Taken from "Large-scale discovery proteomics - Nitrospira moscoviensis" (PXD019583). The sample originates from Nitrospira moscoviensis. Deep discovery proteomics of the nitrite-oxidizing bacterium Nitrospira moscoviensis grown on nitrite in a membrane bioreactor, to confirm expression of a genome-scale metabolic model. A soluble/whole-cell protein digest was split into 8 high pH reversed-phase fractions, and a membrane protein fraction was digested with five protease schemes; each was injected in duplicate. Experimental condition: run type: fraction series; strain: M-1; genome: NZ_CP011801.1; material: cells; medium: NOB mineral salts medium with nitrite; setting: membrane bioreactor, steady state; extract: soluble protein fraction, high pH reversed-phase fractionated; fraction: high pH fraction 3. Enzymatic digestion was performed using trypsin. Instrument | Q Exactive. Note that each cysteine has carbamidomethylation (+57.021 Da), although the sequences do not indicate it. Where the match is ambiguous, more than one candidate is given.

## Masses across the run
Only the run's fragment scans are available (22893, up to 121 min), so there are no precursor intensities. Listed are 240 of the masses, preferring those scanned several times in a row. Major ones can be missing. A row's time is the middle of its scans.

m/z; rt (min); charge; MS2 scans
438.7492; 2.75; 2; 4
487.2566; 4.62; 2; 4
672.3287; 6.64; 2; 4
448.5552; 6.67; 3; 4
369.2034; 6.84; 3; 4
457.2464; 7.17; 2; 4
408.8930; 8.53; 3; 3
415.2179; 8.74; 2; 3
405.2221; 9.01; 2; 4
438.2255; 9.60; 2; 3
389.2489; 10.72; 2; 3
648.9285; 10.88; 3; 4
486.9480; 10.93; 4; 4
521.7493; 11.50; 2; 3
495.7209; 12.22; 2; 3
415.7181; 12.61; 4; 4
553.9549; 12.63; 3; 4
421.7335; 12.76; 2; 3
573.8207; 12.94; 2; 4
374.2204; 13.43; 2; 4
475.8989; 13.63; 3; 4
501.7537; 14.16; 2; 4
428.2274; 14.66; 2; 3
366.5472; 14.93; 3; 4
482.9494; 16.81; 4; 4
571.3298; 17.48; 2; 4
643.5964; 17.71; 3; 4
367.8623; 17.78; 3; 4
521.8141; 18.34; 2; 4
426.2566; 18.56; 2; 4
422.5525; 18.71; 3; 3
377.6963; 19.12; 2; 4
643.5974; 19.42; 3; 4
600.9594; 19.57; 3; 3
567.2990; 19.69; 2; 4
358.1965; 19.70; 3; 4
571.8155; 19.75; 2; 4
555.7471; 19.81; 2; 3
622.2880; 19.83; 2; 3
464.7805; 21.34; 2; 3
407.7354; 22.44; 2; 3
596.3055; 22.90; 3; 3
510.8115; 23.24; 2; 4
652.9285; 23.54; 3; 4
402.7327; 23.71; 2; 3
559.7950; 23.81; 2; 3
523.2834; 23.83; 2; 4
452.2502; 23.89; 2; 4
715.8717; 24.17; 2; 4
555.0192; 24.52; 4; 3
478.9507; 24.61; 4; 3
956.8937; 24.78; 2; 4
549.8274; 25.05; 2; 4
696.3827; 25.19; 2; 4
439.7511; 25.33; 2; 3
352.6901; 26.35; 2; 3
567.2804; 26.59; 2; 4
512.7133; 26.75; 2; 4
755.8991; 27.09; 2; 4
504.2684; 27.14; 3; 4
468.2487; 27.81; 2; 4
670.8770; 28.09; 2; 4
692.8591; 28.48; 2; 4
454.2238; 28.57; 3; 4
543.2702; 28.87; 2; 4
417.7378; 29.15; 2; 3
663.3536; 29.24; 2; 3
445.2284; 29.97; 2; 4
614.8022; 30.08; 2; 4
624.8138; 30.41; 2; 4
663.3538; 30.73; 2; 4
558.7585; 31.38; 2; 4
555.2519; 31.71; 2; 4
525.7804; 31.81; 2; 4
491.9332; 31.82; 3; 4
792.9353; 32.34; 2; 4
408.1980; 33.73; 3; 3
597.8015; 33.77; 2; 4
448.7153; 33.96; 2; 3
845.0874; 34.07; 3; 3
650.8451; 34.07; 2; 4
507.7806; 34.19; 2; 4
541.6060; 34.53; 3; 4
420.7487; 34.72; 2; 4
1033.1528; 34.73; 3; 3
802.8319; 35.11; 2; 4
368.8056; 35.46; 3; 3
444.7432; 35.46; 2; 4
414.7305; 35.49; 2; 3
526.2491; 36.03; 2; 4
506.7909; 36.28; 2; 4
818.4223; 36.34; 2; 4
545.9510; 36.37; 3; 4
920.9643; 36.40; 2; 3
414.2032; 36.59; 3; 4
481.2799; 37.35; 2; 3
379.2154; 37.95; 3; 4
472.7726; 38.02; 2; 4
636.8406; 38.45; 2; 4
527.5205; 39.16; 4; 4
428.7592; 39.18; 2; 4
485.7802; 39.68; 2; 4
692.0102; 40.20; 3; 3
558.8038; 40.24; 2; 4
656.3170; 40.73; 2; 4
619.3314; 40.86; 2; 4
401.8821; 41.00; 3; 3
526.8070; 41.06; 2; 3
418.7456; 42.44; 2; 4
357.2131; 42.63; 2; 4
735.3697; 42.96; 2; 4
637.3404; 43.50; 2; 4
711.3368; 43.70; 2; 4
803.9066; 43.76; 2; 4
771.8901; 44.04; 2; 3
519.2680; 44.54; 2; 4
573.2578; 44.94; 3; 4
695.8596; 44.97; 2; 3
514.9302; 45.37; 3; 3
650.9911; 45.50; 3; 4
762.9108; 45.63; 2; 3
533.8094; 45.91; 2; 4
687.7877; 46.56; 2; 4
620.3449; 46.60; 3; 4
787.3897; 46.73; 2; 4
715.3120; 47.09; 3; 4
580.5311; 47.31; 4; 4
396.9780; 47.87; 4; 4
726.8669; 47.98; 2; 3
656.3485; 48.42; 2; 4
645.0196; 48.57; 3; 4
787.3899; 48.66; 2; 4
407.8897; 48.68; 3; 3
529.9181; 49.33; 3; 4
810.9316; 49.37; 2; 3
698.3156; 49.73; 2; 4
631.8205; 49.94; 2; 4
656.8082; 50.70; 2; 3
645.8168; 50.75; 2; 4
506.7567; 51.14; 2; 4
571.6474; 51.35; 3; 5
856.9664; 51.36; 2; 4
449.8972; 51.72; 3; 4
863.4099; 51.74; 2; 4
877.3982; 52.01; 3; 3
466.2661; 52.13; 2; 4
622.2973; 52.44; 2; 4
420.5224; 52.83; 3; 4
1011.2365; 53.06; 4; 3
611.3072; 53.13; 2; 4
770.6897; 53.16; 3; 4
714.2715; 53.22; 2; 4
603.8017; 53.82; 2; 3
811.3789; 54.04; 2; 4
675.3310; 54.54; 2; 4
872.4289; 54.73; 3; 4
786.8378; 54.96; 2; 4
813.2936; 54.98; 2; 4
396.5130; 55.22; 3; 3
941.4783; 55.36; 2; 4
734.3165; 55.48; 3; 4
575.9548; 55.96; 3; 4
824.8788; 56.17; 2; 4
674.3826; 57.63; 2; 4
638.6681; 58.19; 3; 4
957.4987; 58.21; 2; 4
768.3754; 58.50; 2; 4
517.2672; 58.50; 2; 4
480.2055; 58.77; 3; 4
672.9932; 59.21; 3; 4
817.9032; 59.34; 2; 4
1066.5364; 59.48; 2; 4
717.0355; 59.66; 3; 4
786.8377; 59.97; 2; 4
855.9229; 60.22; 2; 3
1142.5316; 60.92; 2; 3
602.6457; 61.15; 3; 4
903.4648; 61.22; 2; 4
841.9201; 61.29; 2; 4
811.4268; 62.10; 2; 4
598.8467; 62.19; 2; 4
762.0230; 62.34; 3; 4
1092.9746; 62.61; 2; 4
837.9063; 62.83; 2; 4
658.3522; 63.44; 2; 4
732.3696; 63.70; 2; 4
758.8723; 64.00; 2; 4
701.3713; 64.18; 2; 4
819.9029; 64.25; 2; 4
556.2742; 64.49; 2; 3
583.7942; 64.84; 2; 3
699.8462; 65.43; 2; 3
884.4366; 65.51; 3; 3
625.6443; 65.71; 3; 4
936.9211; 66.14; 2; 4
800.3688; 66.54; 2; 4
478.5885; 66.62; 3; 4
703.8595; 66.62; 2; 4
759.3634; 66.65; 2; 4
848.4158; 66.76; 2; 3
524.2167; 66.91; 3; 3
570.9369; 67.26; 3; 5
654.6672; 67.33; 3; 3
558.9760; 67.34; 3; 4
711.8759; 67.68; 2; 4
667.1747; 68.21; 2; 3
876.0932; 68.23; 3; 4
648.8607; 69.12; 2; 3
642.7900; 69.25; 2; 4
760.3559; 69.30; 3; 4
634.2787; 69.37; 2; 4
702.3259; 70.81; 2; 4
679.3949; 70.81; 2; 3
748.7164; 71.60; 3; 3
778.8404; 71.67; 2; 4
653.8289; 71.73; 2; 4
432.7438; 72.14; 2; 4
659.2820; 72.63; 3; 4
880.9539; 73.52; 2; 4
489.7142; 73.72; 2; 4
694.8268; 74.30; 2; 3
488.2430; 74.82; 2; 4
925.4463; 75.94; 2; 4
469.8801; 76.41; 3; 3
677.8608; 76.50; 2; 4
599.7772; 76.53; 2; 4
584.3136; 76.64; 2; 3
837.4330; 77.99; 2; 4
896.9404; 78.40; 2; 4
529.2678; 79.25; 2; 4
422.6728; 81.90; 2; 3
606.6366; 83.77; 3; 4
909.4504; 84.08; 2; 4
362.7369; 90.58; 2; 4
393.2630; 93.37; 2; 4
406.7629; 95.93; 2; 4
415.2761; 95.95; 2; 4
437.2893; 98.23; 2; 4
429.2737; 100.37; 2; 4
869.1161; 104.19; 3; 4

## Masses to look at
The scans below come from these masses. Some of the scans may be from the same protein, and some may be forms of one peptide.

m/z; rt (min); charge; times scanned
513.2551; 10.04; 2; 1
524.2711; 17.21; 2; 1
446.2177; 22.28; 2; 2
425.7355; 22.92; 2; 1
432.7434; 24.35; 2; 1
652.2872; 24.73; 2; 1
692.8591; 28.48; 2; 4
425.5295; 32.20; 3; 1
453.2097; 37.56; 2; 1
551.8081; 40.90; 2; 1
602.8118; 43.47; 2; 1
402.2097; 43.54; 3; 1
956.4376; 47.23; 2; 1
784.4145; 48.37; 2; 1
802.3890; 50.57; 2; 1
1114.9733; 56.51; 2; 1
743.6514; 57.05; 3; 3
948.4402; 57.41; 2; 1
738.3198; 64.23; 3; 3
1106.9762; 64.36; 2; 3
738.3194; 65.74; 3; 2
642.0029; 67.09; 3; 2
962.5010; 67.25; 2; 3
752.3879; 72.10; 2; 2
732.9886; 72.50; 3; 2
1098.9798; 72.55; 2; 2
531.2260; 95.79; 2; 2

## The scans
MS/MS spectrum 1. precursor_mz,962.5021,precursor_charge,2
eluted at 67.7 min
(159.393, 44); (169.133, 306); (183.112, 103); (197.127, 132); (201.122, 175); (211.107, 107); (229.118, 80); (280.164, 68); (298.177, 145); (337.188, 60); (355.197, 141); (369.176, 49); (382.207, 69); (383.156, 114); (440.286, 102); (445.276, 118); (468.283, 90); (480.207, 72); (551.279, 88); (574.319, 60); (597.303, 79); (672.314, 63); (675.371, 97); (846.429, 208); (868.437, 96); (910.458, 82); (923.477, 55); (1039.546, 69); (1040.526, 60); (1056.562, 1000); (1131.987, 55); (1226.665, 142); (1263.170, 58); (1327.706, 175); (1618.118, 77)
Rank 1: EVGDPVTGIPIGNTEANLK
Chance of being right: 90%
Protein: Rubrerythrin (rbr, A0A0K2GF07)
Assigned peaks: y4 445.28, y5 574.32, y6 675.37, y8 846.43, y10 1056.56, y12 1226.67, y13 1327.71, b2 229.12, b9 868.44, y10-NH3 1039.55, b2-H2O 211.11, b4-H2O 383.16, b5-H2O 480.21, a2 201.12, internal PV-CO 169.13, internal PV 197.13, internal PVT-H2O 280.16, internal PVT 298.18, internal PVTG 355.20, internal VGDP 369.18, internal PIGN 382.21, internal PVTGI 468.28

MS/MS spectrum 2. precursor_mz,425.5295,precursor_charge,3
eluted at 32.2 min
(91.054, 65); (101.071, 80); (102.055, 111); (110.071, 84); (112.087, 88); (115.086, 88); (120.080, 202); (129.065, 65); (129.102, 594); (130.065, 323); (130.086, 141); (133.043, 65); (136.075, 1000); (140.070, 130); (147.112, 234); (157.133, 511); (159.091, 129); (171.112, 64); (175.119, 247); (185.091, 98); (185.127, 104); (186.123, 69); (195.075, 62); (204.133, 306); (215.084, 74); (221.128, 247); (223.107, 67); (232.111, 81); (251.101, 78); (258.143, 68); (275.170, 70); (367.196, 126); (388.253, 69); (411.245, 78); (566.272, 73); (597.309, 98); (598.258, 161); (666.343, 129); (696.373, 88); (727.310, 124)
Rank 1: none found

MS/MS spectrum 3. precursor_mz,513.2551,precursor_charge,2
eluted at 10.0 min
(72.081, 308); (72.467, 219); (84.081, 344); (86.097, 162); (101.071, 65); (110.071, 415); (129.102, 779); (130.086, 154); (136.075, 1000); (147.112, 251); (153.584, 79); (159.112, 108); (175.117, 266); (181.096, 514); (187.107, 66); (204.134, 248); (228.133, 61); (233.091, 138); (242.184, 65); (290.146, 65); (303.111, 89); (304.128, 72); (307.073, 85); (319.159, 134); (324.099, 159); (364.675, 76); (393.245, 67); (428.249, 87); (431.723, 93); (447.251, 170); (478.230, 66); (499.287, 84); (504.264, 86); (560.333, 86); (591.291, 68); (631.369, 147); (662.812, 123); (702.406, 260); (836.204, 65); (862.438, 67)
Rank 1: YCAALKDGK
Chance of being right: 99%
Protein: Uncharacterized protein (NITMOv2_1254, A0A0K2GAQ2)
Assigned peaks: y1 147.11, y2 204.13, y3 319.16, y4 447.25, y5 560.33, y6 631.37, y7 702.41, y8 862.44, y8^2 431.72, b2 324.10, y1-H2O 129.10, y1-NH3 130.09, y2-NH3 187.11, internal LK 242.18, internal CAA 303.11, internal ALKD 428.25, K-NH3 immonium 84.08, L/I immonium 86.10, Y immonium 136.08

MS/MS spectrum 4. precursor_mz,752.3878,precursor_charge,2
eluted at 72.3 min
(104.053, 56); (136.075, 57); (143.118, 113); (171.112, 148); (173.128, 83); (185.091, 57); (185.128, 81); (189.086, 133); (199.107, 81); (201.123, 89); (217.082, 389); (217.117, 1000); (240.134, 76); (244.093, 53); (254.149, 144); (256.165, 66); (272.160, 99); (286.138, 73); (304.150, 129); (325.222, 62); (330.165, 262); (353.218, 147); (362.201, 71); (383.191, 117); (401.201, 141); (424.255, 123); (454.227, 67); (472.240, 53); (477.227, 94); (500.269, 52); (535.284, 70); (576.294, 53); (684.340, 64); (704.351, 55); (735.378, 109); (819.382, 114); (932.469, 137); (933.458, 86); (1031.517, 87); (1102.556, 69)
Rank 1: SELAAVLDQVDQSK picked at isotope +1
Chance of being right: 99%
Protein: UDP-N-acetylmuramoylalanine--D-glutamate ligase (murD, A0A0K2G7V7)
Assigned peaks: y3 362.20, y4 477.23, y5 576.29, y6 704.35, y7 819.38, y8 932.47, y9 1031.52, y10 1102.56, b2 217.08, b3 330.17, b4 401.20, b5 472.24, y2-NH3 217.12, b4-H2O 383.19, b5-H2O 454.23, a2 189.09, internal AV-CO 143.12, internal AV 171.11, internal LA 185.13, internal DQ 244.09, internal LAA 256.17

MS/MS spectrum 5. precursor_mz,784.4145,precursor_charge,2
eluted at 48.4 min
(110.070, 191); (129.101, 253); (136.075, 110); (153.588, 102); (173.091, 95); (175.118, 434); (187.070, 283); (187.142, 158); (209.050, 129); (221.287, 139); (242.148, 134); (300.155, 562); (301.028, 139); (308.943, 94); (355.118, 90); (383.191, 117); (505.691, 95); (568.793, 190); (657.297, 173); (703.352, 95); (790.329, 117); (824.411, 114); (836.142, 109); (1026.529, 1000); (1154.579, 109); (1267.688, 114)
Rank 1: GEILQPNGQQVLDR picked at isotope +1
Chance of being right: 90%
Protein: Putative 2-octaprenyl-3-methyl-6-methoxy-1, 4-benzoquinol hydroxylase (NITMOv2_2393, A0A0K2GCY0)
Assigned peaks: y1 175.12, y9 1026.53, y10 1154.58, b2 187.07, b3 300.16, y10-H2O^2 568.79, internal LQ 242.15

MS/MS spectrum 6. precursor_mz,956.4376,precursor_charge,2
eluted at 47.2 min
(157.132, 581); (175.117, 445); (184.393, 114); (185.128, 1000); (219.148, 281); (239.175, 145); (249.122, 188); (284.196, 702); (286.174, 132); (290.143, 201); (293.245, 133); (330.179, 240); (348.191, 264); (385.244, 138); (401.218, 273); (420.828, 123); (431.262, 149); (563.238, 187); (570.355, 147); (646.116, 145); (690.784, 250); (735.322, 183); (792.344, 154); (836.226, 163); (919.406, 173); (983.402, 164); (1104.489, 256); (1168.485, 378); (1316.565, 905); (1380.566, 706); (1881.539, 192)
Rank 1: AIVFTPDGQTM[Oxidation]ATGSEDR
Chance of being right: 99%
Protein: Uncharacterized protein (NITMOv2_3628, A0A0K2GGD6)
Assigned peaks: y1 175.12, y2 290.14, y5 563.24, y7 735.32, y9 983.40, y11 1168.49, y13 1380.57, y13^2 690.78, b2 185.13, b3 284.20, b4 431.26, y9-CH4SO 919.41, y11-CH4SO 1104.49, y13-CH4SO 1316.57, a2 157.13, internal FT 249.12, internal VFT-H2O 330.18, internal VFT 348.19

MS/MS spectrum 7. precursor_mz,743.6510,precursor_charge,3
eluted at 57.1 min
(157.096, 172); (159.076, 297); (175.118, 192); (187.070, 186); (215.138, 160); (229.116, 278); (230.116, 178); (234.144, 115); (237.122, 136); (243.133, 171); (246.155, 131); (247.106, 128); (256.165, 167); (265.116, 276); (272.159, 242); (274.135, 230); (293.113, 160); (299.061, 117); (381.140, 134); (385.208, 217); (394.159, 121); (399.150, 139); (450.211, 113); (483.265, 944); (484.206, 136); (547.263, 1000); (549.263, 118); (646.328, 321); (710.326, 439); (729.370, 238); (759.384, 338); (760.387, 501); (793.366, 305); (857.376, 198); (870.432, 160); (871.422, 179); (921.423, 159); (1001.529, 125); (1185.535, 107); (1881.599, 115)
Rank 1: SAIEGETYEYTQM[Oxidation]YPGM[Oxidation]AR
Chance of being right: 90%
Protein: Rubrerythrin (rbr, A0A0K2GF07)
Assigned peaks: y1 175.12, y2 246.16, y4 450.21, y5 547.26, y5^2 274.14, y6 710.33, b2 159.08, b3 272.16, y5-CH4SO 483.27, y6-CH4SO 646.33, y7-CH4SO 793.37, y8-CH4SO 921.42, y10-CH4SO 1185.54, internal ETY 394.16

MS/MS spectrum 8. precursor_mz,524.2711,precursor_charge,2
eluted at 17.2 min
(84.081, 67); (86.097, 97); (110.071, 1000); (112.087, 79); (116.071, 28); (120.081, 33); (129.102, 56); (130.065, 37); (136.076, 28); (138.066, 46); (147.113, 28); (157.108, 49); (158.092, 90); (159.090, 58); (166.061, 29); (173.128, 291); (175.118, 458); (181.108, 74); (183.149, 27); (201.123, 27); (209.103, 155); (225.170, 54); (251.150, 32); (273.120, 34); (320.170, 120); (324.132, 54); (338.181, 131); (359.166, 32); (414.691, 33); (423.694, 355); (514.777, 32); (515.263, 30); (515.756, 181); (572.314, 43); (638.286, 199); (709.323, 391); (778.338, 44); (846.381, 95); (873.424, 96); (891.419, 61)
Rank 1: RLASGSWDR
Chance of being right: 90%
Protein: Uncharacterized protein (NITMOv2_3628, A0A0K2GGD6)
Assigned peaks: y1 175.12, y7 778.34, y8 891.42, b6 572.31, b8 873.42, y1-H2O 157.11, y1-NH3 158.09, y2-NH3 273.12, precursor-H2O^2 515.26, precursor-NH3^2 515.76, L/I immonium 86.10, R-NH3 immonium 112.09, W immonium 159.09
Looks chimeric with: SLHADFNSR [z=2] - b2 201.12, b3 338.18, y5 638.29, y6 709.32, y7 846.38

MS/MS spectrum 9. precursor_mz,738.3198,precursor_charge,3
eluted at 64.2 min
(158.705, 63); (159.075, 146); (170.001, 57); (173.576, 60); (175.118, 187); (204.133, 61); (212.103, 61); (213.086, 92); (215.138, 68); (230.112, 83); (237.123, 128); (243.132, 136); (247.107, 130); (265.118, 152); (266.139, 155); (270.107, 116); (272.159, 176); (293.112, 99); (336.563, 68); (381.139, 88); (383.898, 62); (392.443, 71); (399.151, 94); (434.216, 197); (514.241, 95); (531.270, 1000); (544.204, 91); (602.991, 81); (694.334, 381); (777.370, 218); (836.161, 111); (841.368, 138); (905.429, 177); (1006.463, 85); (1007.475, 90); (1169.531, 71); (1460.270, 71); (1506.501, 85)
Against scan 7, the neutral mass is about 15.99 Da lighter. Recurring here: scan 7's b2, b3 and y1. Shifted by that mass, divided by the ion's charge: that scan's y4 to 434.22, y5 to 531.27, y5^2 to 266.14, y6 to 694.33.
Rank 1: SAIEGETYEYTQM[Oxidation]YPGMAR
Chance of being right: 90%
Protein: Rubrerythrin (rbr, A0A0K2GF07)
Assigned peaks: y1 175.12, y4 434.22, y5 531.27, y5^2 266.14, y6 694.33, y7 841.37, b2 159.08, b3 272.16, y5-NH3 514.24, y7-CH4SO 777.37, y8-CH4SO 905.43, y10-CH4SO 1169.53, internal TQ-H2O 212.10, internal IE-CO 215.14, internal TQ 230.11, internal TY-CO 237.12, internal IE 243.13, internal TY-H2O 247.11, internal TY 265.12, internal YE 293.11

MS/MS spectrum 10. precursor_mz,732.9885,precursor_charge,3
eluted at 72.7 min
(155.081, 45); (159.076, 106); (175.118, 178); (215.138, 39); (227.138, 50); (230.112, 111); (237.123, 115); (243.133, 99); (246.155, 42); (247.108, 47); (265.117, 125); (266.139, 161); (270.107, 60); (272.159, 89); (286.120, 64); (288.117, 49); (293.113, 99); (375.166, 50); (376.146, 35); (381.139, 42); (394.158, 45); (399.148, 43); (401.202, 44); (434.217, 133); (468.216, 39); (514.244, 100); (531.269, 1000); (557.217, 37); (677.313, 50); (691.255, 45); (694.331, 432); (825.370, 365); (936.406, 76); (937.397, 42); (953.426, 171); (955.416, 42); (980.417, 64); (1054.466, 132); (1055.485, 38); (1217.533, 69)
Against scan 9, the neutral mass is about 15.99 Da lighter. Shared peaks include scan 9's b2, b3, y1, y4, y5, y5^2 and y6. Moved by the same mass: that scan's y7 to 825.37.
Rank 1: SAIEGETYEYTQMYPGMAR
Chance of being right: 99%
Protein: Rubrerythrin (rbr, A0A0K2GF07)
Assigned peaks: y1 175.12, y2 246.16, y4 434.22, y5 531.27, y5^2 266.14, y6 694.33, y7 825.37, y8 953.43, y10 1217.53, b2 159.08, b3 272.16, b4 401.20, b9 980.42, y5-NH3 514.24, y8-NH3 936.41, internal PG 155.08, internal IE-CO 215.14, internal TQ 230.11, internal TY-CO 237.12, internal IE 243.13, internal TY-H2O 247.11, internal TY 265.12, internal GET-H2O 270.11, internal PGM 286.12, internal GET 288.12, internal YE 293.11, internal ETY-H2O 376.15, internal ETY 394.16

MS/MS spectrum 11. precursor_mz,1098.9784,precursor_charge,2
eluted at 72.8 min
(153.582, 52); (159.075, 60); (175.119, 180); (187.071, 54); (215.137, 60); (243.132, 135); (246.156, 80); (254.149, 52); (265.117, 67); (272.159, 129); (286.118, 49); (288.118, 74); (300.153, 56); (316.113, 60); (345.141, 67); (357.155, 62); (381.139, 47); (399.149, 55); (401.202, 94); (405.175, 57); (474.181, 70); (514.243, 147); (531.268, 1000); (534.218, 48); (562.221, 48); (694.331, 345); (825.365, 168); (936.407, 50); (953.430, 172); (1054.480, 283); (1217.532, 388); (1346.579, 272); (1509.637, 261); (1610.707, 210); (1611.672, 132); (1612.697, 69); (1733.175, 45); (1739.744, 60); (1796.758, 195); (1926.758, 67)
Same neutral mass as scan 10, in a different charge state and at about the same time. The peaks in common include scan 10's b4, y1, y2, y5, y6, y7, y8 and y10.
Rank 1: SAIEGETYEYTQMYPGMAR
Chance of being right: 99%
Protein: Rubrerythrin (rbr, A0A0K2GF07)
Assigned peaks: y1 175.12, y2 246.16, y5 531.27, y6 694.33, y7 825.37, y8 953.43, y9 1054.48, y10 1217.53, y11 1346.58, y12 1509.64, y13 1610.71, y14 1739.74, y15 1796.76, b2 159.08, b3 272.16, b4 401.20, y5-NH3 514.24, y8-NH3 936.41, b3-H2O 254.15, internal EG 187.07, internal IE-CO 215.14, internal IE 243.13, internal TY 265.12, internal PGM 286.12, internal GET 288.12, internal IEG 300.15, internal EGE 316.11, internal PGMA 357.16

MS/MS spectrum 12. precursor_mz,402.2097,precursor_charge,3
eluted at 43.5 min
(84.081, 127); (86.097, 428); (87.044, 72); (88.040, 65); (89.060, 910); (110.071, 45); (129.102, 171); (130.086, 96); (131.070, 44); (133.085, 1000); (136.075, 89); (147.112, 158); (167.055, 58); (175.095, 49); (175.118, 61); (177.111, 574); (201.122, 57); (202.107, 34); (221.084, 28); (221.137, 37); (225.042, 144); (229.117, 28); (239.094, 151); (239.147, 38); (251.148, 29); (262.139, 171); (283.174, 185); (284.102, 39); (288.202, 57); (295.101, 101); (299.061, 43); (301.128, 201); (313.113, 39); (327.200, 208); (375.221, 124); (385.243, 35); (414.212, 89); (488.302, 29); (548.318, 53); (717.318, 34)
Rank 1: YHLTSDLLDK
Chance of being right: 99%
Protein: Uncharacterized protein (NITMOv2_1254, A0A0K2GAQ2)
Assigned peaks: y1 147.11, y2 262.14, y3 375.22, y4 488.30, b2 301.13, b3 414.21, b6 717.32, y1-H2O 129.10, y1-NH3 130.09, K-NH3 immonium 84.08, L/I immonium 86.10, D immonium 88.04, H immonium 110.07, Y immonium 136.08

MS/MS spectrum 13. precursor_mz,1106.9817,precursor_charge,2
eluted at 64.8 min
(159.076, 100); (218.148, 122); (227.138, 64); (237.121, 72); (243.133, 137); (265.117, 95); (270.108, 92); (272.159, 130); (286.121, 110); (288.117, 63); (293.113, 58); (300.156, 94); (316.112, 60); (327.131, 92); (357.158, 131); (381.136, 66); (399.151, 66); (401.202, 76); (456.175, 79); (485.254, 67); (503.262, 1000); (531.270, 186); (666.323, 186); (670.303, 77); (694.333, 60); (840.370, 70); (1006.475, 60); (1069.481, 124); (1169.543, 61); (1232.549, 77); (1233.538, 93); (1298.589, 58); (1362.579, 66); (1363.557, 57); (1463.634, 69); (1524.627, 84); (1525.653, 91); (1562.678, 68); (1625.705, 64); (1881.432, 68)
The same neutral mass as scan 9, at another charge. Shared peaks include scan 9's b2, b3, y5 and y6.
Rank 1: SAIEGETYEYTQM[Oxidation]YPGMAR
Chance of being right: 90%
Protein: Rubrerythrin (rbr, A0A0K2GF07)
Assigned peaks: y5 531.27, y6 694.33, y10 1233.54, y11 1362.58, y12 1525.65, b2 159.08, b3 272.16, b4 401.20, y9-CH4SO 1006.48, y10-CH4SO 1169.54, y11-CH4SO 1298.59, b7-H2O 670.30

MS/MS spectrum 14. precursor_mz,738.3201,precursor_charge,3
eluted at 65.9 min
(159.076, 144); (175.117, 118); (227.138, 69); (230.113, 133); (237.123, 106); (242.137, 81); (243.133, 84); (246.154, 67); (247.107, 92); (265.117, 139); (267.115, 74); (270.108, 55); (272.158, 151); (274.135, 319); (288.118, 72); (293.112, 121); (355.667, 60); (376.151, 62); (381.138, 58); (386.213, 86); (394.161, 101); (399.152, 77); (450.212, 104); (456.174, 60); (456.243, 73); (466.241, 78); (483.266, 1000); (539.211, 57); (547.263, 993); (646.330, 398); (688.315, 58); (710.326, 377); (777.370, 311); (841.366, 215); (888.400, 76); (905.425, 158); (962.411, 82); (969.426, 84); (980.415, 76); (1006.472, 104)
Same precursor as scan 9, but 2 min later. A modification may sit on another residue here, which would move the fragments between the two sites. Shared peaks include scan 9's b2, b3, y1 and y7.
Rank 1: SAIEGETYEYTQMYPGM[Oxidation]AR
Chance of being right: 99%
Protein: Rubrerythrin (rbr, A0A0K2GF07)
Assigned peaks: y1 175.12, y2 246.15, y4 450.21, y5 547.26, y5^2 274.14, y6 710.33, y6^2 355.67, y7 841.37, y8 969.43, b2 159.08, b3 272.16, b7 688.32, b9 980.42, y4-CH4SO 386.21, y5-CH4SO 483.27, y5-CH4SO^2 242.14, y6-CH4SO 646.33, y7-CH4SO 777.37, y8-CH4SO 905.43, y9-CH4SO 1006.47, b9-H2O 962.41, internal TQ 230.11, internal TY-CO 237.12, internal IE 243.13, internal TY-H2O 247.11, internal TY 265.12, internal GET-H2O 270.11, internal GET 288.12, internal YE 293.11, internal ETY-H2O 376.15, internal ETY 394.16, internal YEY 456.17

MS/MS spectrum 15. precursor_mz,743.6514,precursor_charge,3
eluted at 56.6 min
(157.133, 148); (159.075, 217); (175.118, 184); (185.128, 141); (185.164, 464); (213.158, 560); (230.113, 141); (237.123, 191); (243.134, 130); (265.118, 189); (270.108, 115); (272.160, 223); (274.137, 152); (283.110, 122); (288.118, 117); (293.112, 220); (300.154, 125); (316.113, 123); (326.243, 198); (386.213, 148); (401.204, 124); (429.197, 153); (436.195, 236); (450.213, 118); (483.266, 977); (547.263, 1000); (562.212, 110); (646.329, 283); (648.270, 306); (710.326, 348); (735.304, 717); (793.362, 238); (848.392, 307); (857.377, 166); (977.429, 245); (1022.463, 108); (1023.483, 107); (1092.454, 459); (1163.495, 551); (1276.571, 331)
The same precursor as scan 7 and at about the same time. Shared peaks include scan 7's b2, b3, y1, y4, y5, y5^2 and y6.
Rank 1: SAIEGETYEYTQM[Oxidation]YPGM[Oxidation]AR
Chance of being right: 90%
Protein: Rubrerythrin (rbr, A0A0K2GF07)
Assigned peaks: y1 175.12, y4 450.21, y5 547.26, y5^2 274.14, y6 710.33, y7 857.38, b2 159.08, b3 272.16, b4 401.20, y4-CH4SO 386.21, y5-CH4SO 483.27, y6-CH4SO 646.33, y7-CH4SO 793.36, internal GET-H2O 270.11, internal GET 288.12, internal IEG 300.15, internal EGE 316.11, internal IEGE 429.20

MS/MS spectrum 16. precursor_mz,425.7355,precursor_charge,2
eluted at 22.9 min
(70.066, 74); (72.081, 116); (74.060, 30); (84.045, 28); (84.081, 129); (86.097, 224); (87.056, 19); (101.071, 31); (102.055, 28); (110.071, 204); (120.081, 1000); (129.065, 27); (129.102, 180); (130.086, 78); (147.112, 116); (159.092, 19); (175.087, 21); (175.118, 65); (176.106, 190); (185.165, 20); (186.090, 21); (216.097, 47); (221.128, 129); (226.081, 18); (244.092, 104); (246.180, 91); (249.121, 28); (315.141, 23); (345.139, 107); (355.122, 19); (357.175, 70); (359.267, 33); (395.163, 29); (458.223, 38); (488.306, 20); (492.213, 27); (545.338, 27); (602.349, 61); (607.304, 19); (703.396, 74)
Rank 1: FTNEIVK
Chance of being right: 99%
Protein: Dihydrolipoamide acetyltransferase component of pyruvate dehydrogenase complex (aceF, A0A0K2GHK3)
Assigned peaks: y1 147.11, y2 246.18, y3 359.27, y4 488.31, y5 602.35, y6 703.40, b2 249.12, y1-H2O 129.10, y1-NH3 130.09, a2 221.13, internal TN 216.10, internal NE-H2O 226.08, internal NE 244.09, internal TNE 345.14, internal NEI 357.18, internal TNEI 458.22, V immonium 72.08, T immonium 74.06, E-H2O immonium 84.05, K-NH3 immonium 84.08, L/I immonium 86.10, N immonium 87.06, E immonium 102.06, F immonium 120.08

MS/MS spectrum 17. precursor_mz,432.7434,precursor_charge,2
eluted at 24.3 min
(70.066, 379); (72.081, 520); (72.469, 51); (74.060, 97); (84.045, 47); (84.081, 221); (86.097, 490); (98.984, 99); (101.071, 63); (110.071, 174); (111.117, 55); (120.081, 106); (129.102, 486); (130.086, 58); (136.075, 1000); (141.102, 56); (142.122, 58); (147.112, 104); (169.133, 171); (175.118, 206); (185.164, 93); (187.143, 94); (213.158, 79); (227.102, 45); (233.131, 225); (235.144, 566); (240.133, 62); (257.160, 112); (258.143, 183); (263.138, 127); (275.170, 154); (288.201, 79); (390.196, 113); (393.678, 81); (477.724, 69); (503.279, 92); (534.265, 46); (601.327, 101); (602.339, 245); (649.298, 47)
Rank 1: YVVLDQK
Chance of being right: 99%
Protein: Coenzyme Q-binding protein COQ10 START domain-containing protein (NITMOv2_4605, A0A0K2GK46)
Assigned peaks: y1 147.11, y2 275.17, y3 390.20, y4 503.28, b2 263.14, y1-H2O 129.10, y1-NH3 130.09, y2-H2O 257.16, y2-NH3 258.14, a2 235.14, internal VL-CO 185.16, internal VL 213.16, V immonium 72.08, Q-NH3 immonium 84.05, K-NH3 immonium 84.08, L/I immonium 86.10, Q immonium 101.07, Y immonium 136.08

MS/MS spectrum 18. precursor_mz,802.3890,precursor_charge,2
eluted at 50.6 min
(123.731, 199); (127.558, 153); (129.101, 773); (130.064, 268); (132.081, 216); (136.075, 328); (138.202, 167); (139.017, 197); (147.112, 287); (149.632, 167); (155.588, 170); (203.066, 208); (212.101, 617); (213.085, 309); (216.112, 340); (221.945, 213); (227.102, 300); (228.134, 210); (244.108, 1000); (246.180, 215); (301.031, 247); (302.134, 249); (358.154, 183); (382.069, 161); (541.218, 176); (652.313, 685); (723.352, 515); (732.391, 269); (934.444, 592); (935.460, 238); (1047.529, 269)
Rank 1: LNPNEEAIAPNYMK
Chance of being right: 90%
Protein: Lipoprotein (NITMOv2_1949, A0A0K2GBM4)
Assigned peaks: y1 147.11, y5 652.31, y6 723.35, b2 228.13, y1-H2O 129.10, b9-H2O 934.44, b9-NH3 935.46, Y immonium 136.08

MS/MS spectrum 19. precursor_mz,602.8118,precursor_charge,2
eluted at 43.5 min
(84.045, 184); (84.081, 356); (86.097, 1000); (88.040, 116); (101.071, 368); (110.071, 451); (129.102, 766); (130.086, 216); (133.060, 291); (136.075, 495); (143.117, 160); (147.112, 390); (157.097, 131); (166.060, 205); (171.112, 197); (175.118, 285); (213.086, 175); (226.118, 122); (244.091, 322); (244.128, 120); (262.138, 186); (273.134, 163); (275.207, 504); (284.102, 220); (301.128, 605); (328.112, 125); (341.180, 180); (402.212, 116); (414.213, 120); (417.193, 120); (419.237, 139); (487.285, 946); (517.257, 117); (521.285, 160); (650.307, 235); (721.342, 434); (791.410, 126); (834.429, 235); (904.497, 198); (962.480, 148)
The same neutral mass as scan 12, in a different charge state and at about the same time. Recurring here: scan 12's b2, b3, y1 and y2.
Rank 1: YHLTSDLLDK
Chance of being right: 99%
Protein: Uncharacterized protein (NITMOv2_1254, A0A0K2GAQ2)
Assigned peaks: y1 147.11, y2 262.14, y7 791.41, y8 904.50, y9^2 521.29, b2 301.13, b3 414.21, y1-H2O 129.10, y1-NH3 130.09, y2-H2O 244.13, a2 273.13, internal LTSD 417.19, K-NH3 immonium 84.08, L/I immonium 86.10, D immonium 88.04, H immonium 110.07, Y immonium 136.08

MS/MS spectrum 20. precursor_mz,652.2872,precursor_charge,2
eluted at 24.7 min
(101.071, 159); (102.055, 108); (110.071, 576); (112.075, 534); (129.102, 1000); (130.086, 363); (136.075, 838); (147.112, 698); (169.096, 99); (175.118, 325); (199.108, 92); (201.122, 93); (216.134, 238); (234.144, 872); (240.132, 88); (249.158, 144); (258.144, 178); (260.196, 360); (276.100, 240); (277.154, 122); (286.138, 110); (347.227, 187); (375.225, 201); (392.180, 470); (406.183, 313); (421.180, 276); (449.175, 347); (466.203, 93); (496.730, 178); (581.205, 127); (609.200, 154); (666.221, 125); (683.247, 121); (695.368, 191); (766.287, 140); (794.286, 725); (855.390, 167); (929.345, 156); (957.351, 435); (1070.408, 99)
Rank 1: [Gln->pyro-Glu]-QAEHCGQYLSK
Chance of being right: 99%
Protein: Single-stranded DNA-binding protein (ssb, A0A0K2G806)
Assigned peaks: y1 147.11, y2 234.14, y3 347.23, y6 695.37, y7 855.39, y8^2 496.73, b4 449.18, b5 609.20, b6 666.22, b7 794.29, b8 957.35, y1-H2O 129.10, y1-NH3 130.09, y2-H2O 216.13, a4 421.18, a7 766.29, a8 929.35, internal LS 201.12, internal YL-CO 249.16, internal YL 277.15, Q immonium 101.07, E immonium 102.06, H immonium 110.07, Y immonium 136.08

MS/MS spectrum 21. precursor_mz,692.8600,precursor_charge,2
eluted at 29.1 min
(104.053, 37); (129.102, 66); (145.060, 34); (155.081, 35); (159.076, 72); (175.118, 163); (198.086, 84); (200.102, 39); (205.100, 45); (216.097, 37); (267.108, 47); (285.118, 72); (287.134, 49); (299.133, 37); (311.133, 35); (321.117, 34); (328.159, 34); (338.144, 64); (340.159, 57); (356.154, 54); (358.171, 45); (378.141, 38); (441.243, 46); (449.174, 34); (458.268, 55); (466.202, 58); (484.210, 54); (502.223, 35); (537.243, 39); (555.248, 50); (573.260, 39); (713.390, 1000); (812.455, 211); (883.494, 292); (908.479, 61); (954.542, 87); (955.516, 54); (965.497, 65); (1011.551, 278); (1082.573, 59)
Rank 1: GSASAGAAVPASPSVR
Chance of being right: 99%
Protein: Dihydrolipoamide acetyltransferase component of pyruvate dehydrogenase complex (aceF, A0A0K2GHK3)
Assigned peaks: y1 175.12, y4 458.27, y7 713.39, y8 812.46, y9 883.49, y10 954.54, y11 1011.55, b2 145.06, b3 216.10, b7 502.22, b8 573.26, y4-NH3 441.24, b3-H2O 198.09, b4-H2O 285.12, b5-H2O 356.15, b7-H2O 484.21, b8-H2O 555.25, internal SA 159.08, internal AGA 200.10, internal ASAG 287.13

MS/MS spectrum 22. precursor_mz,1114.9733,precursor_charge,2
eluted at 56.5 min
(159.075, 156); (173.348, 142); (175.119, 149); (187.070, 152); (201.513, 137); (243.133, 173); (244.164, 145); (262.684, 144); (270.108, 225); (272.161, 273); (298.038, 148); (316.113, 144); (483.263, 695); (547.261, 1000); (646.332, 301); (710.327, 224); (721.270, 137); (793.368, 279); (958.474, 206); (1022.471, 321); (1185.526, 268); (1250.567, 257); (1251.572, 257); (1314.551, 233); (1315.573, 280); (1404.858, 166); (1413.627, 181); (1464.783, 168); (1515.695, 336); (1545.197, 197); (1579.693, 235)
The same neutral mass as scan 15, at another charge and at about the same time. The peaks in common include that scan's b2, b3, y1, y5 and y6.
Rank 1: SAIEGETYEYTQM[Oxidation]YPGM[Oxidation]AR
Chance of being right: 90%
Protein: Rubrerythrin (rbr, A0A0K2GF07)
Assigned peaks: y1 175.12, y5 547.26, y6 710.33, b2 159.08, b3 272.16, y5-CH4SO 483.26, y6-CH4SO 646.33, y7-CH4SO 793.37, y9-CH4SO 1022.47, y10-CH4SO 1185.53, a3 244.16, internal EGE 316.11

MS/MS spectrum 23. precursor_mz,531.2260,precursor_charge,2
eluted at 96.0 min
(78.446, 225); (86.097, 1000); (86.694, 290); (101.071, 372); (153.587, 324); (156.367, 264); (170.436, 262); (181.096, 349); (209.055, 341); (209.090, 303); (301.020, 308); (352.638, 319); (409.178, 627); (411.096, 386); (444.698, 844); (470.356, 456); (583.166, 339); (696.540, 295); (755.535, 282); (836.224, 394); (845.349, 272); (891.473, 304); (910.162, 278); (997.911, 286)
Rank 1: no peptide assigned

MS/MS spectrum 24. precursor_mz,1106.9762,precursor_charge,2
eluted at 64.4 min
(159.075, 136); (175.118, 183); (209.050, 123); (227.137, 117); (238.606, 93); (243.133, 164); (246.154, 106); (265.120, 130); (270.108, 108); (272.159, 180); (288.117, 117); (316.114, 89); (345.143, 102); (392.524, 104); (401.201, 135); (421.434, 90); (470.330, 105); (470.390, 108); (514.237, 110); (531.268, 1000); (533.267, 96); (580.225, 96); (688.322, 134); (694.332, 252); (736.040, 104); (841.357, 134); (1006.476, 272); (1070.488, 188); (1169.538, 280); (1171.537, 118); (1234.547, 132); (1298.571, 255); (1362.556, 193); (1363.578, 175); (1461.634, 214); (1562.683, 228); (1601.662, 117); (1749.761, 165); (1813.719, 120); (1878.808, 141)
The same neutral mass as scan 9, in a different charge state and at about the same time. Recurring here: that scan's b2, b3, y1, y5, y6 and y7.
Rank 1: SAIEGETYEYTQM[Oxidation]YPGMAR
Chance of being right: 99%
Protein: Rubrerythrin (rbr, A0A0K2GF07)
Assigned peaks: y1 175.12, y2 246.15, y5 531.27, y6 694.33, y7 841.36, b2 159.08, b3 272.16, b4 401.20, y5-NH3 514.24, y9-CH4SO 1006.48, y10-CH4SO 1169.54, y11-CH4SO 1298.57, y12-CH4SO 1461.63, y13-CH4SO 1562.68, internal IE 243.13, internal GET-H2O 270.11, internal GET 288.12, internal EGE 316.11

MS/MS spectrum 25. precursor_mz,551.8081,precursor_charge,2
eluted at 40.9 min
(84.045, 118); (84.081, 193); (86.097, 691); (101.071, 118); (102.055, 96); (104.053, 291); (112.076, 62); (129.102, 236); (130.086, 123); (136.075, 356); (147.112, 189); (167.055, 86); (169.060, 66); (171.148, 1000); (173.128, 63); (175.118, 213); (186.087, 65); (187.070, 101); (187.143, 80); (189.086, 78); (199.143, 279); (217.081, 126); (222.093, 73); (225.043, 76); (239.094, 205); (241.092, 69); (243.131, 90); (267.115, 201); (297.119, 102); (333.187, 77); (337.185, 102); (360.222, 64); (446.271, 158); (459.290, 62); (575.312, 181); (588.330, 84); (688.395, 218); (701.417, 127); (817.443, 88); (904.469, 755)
Rank 1: VVSELELASR
Chance of being right: 99%
Protein: UDP-N-acetylmuramoylalanine--D-glutamate ligase (murD, A0A0K2G7V7)
Assigned peaks: y1 175.12, y3 333.19, y4 446.27, y5 575.31, y6 688.40, y7 817.44, y8 904.47, b2 199.14, a2 171.15, internal SE-CO 189.09, internal SE 217.08, internal EL 243.13, E-H2O immonium 84.05, L/I immonium 86.10, E immonium 102.06

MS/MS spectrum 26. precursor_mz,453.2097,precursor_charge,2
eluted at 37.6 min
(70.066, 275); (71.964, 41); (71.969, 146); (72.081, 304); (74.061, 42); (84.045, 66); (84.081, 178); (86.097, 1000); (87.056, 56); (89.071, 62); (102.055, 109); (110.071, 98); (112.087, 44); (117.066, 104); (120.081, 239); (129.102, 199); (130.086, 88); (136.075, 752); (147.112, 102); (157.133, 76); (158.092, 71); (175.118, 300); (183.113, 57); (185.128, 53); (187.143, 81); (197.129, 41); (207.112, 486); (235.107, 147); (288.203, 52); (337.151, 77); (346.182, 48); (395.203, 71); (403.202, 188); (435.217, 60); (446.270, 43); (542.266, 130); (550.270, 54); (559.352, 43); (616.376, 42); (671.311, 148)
Rank 1: AYEFGYR
Chance of being right: 95%
Protein: Putative pentaheme cytochrome c (NITMOv2_3598, A0A0K2GGB1)
Assigned peaks: y1 175.12, y3 395.20, y4 542.27, y5 671.31, b2 235.11, y1-NH3 158.09, a2 207.11, E-H2O immonium 84.05, E immonium 102.06, R-NH3 immonium 112.09, F immonium 120.08, Y immonium 136.08

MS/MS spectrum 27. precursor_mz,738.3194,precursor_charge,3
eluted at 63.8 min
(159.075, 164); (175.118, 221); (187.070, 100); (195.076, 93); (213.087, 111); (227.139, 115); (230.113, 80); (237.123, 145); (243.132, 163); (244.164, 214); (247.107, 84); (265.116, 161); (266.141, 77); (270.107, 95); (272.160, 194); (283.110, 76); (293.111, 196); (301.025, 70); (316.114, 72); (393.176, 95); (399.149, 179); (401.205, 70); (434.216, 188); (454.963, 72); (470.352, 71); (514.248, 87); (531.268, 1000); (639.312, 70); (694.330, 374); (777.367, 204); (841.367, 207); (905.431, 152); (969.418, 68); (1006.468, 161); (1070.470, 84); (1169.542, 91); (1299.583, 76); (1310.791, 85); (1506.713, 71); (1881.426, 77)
The same precursor as scan 9 and at about the same time. Recurring here: that scan's b2, b3, y1, y4, y5, y5^2, y6 and y7.
Rank 1: SAIEGETYEYTQM[Oxidation]YPGMAR
Chance of being right: 99%
Protein: Rubrerythrin (rbr, A0A0K2GF07)
Assigned peaks: y1 175.12, y4 434.22, y5 531.27, y5^2 266.14, y6 694.33, y7 841.37, y8 969.42, y9 1070.47, b2 159.08, b3 272.16, b4 401.21, y7-CH4SO 777.37, y8-CH4SO 905.43, y9-CH4SO 1006.47, y10-CH4SO 1169.54, a3 244.16, internal EG 187.07, internal TQ 230.11, internal TY-CO 237.12, internal IE 243.13, internal TY-H2O 247.11, internal TY 265.12, internal YE 293.11, internal EGE 316.11, internal YTQ 393.18

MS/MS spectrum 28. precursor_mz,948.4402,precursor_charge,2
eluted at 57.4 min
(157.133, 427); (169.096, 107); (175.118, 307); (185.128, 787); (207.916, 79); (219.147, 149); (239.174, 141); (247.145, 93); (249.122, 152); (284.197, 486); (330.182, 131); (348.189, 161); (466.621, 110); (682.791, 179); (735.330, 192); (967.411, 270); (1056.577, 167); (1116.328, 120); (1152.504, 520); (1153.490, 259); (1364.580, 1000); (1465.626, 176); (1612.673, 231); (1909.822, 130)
Relative to scan 6, this peptide measures about 15.99 Da lighter. Shared peaks include that scan's b2, b3, y1 and y7. Moved by the same mass, divided by the ion's charge: that scan's y9 to 967.41, y11 to 1152.50, y13 to 1364.58, y13^2 to 682.79.
Rank 1: AIVFTPDGQTMATGSEDR
Chance of being right: 90%
Protein: Uncharacterized protein (NITMOv2_3628, A0A0K2GGD6)
Assigned peaks: y1 175.12, y7 735.33, y9 967.41, y11 1152.50, y13 1364.58, y13^2 682.79, y14 1465.63, y15 1612.67, b2 185.13, b3 284.20, a2 157.13, internal VF-CO 219.15, internal VF 247.15, internal FT 249.12, internal VFT-H2O 330.18, internal VFT 348.19

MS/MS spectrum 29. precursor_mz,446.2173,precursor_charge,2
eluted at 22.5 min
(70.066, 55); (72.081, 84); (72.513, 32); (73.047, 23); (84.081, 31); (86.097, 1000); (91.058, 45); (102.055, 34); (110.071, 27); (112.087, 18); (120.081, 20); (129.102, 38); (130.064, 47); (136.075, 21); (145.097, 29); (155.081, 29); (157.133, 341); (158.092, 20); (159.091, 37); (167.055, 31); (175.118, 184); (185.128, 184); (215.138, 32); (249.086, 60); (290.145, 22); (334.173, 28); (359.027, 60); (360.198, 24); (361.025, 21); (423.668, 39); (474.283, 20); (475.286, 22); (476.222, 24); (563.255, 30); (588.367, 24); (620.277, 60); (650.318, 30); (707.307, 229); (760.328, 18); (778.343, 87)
Rank 1: LASGSWDR
Chance of being right: 99%
Protein: Uncharacterized protein (NITMOv2_3628, A0A0K2GGD6)
Assigned peaks: y1 175.12, y2 290.15, y3 476.22, y4 563.26, y5 620.28, y6 707.31, y7 778.34, b2 185.13, y1-NH3 158.09, y7-H2O 760.33, a2 157.13, L/I immonium 86.10, R-NH3 immonium 112.09, W immonium 159.09

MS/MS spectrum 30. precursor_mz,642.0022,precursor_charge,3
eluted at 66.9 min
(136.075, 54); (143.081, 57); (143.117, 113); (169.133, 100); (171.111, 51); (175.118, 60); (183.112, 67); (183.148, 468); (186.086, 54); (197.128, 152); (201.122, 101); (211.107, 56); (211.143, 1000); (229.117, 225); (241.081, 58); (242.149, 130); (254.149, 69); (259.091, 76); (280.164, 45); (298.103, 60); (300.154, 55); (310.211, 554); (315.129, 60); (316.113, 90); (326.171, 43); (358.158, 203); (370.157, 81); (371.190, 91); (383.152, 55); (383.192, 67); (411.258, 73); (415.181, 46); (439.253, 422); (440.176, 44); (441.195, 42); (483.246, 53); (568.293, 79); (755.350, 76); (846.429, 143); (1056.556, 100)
The same neutral mass as scan 1, in a different charge state. The peaks in common include that scan's b2, y8 and y10.
Rank 1: EVGDPVTGIPIGNTEANLK
Chance of being right: 60%
Protein: Rubrerythrin (rbr, A0A0K2GF07), if the peptide is right
Assigned peaks: y8 846.43, y10 1056.56, b2 229.12, b8 755.35, b2-H2O 211.11, b4-H2O 383.15, a2 201.12

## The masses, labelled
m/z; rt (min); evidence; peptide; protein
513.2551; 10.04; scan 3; YCAALKDGK; Uncharacterized protein (A0A0K2GAQ2)
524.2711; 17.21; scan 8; RLASGSWDR; Uncharacterized protein (A0A0K2GGD6)
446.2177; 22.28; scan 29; LASGSWDR; Uncharacterized protein (A0A0K2GGD6)
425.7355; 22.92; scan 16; FTNEIVK; aceF
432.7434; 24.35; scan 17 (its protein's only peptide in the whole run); YVVLDQK; Coenzyme Q-binding protein COQ10 START domain-containing protein (A0A0K2GK46) (rests on one peptide)
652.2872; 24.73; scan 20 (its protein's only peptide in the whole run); [Gln->pyro-Glu]-QAEHCGQYLSK; ssb (rests on one peptide)
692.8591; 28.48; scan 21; GSASAGAAVPASPSVR; aceF
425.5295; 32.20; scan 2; not assigned; -
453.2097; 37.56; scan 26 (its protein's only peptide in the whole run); AYEFGYR; Putative pentaheme cytochrome c (A0A0K2GGB1) (rests on one peptide)
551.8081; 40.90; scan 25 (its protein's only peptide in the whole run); VVSELELASR; murD (rests on one peptide)
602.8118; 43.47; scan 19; YHLTSDLLDK; Uncharacterized protein (A0A0K2GAQ2)
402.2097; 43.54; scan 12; YHLTSDLLDK; Uncharacterized protein (A0A0K2GAQ2)
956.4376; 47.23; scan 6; AIVFTPDGQTM[Oxidation]ATGSEDR; Uncharacterized protein (A0A0K2GGD6)
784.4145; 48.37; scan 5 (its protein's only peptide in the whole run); GEILQPNGQQVLDR picked at isotope +1; Putative 2-octaprenyl-3-methyl-6-methoxy-1, 4-benzoquinol hydroxylase (A0A0K2GCY0) (rests on one peptide)
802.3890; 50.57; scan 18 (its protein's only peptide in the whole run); LNPNEEAIAPNYMK; Lipoprotein (A0A0K2GBM4) (rests on one peptide)
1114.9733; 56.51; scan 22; SAIEGETYEYTQM[Oxidation]YPGM[Oxidation]AR; rbr
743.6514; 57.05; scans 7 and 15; SAIEGETYEYTQM[Oxidation]YPGM[Oxidation]AR; rbr
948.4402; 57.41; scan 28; AIVFTPDGQTMATGSEDR; Uncharacterized protein (A0A0K2GGD6)
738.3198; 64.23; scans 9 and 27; SAIEGETYEYTQM[Oxidation]YPGMAR; rbr
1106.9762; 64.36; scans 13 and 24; SAIEGETYEYTQM[Oxidation]YPGMAR; rbr
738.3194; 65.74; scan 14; SAIEGETYEYTQMYPGM[Oxidation]AR; rbr
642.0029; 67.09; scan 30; EVGDPVTGIPIGNTEANLK (uncertain); rbr, if the peptide is right
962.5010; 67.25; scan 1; EVGDPVTGIPIGNTEANLK; rbr
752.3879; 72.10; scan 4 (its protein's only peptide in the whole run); SELAAVLDQVDQSK picked at isotope +1; murD (rests on one peptide)
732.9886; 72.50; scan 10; SAIEGETYEYTQMYPGMAR; rbr
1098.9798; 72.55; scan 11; SAIEGETYEYTQMYPGMAR; rbr
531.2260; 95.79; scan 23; not assigned; -

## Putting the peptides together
- Scans 1, 7, 9, 10, 11, 13, 14, 15, 22, 24 and 27: 2 peptides of Rubrerythrin (rbr, A0A0K2GF07). These scans cover residues 67-104 of its 141 residues. Scan 30 may belong here too.
- Scans 3, 12 and 19: 2 peptides of Uncharacterized protein (NITMOv2_1254, A0A0K2GAQ2). These scans cover residues 44-52 and 127-136 of its 158 residues.
- Scans 4 and 25: 2 peptides of UDP-N-acetylmuramoylalanine--D-glutamate ligase (murD, A0A0K2G7V7). These scans cover residues 46-59 and 101-110 of its 468 residues.
- Scans 6, 8, 28 and 29: 3 peptides of Uncharacterized protein (NITMOv2_3628, A0A0K2GGD6). These scans cover residues 94-111 and 345-353 of its 366 residues.
- Scans 16 and 21: 2 peptides of Dihydrolipoamide acetyltransferase component of pyruvate dehydrogenase complex (aceF, A0A0K2GHK3). These scans cover residues 138-153 and 425-431 of its 443 residues.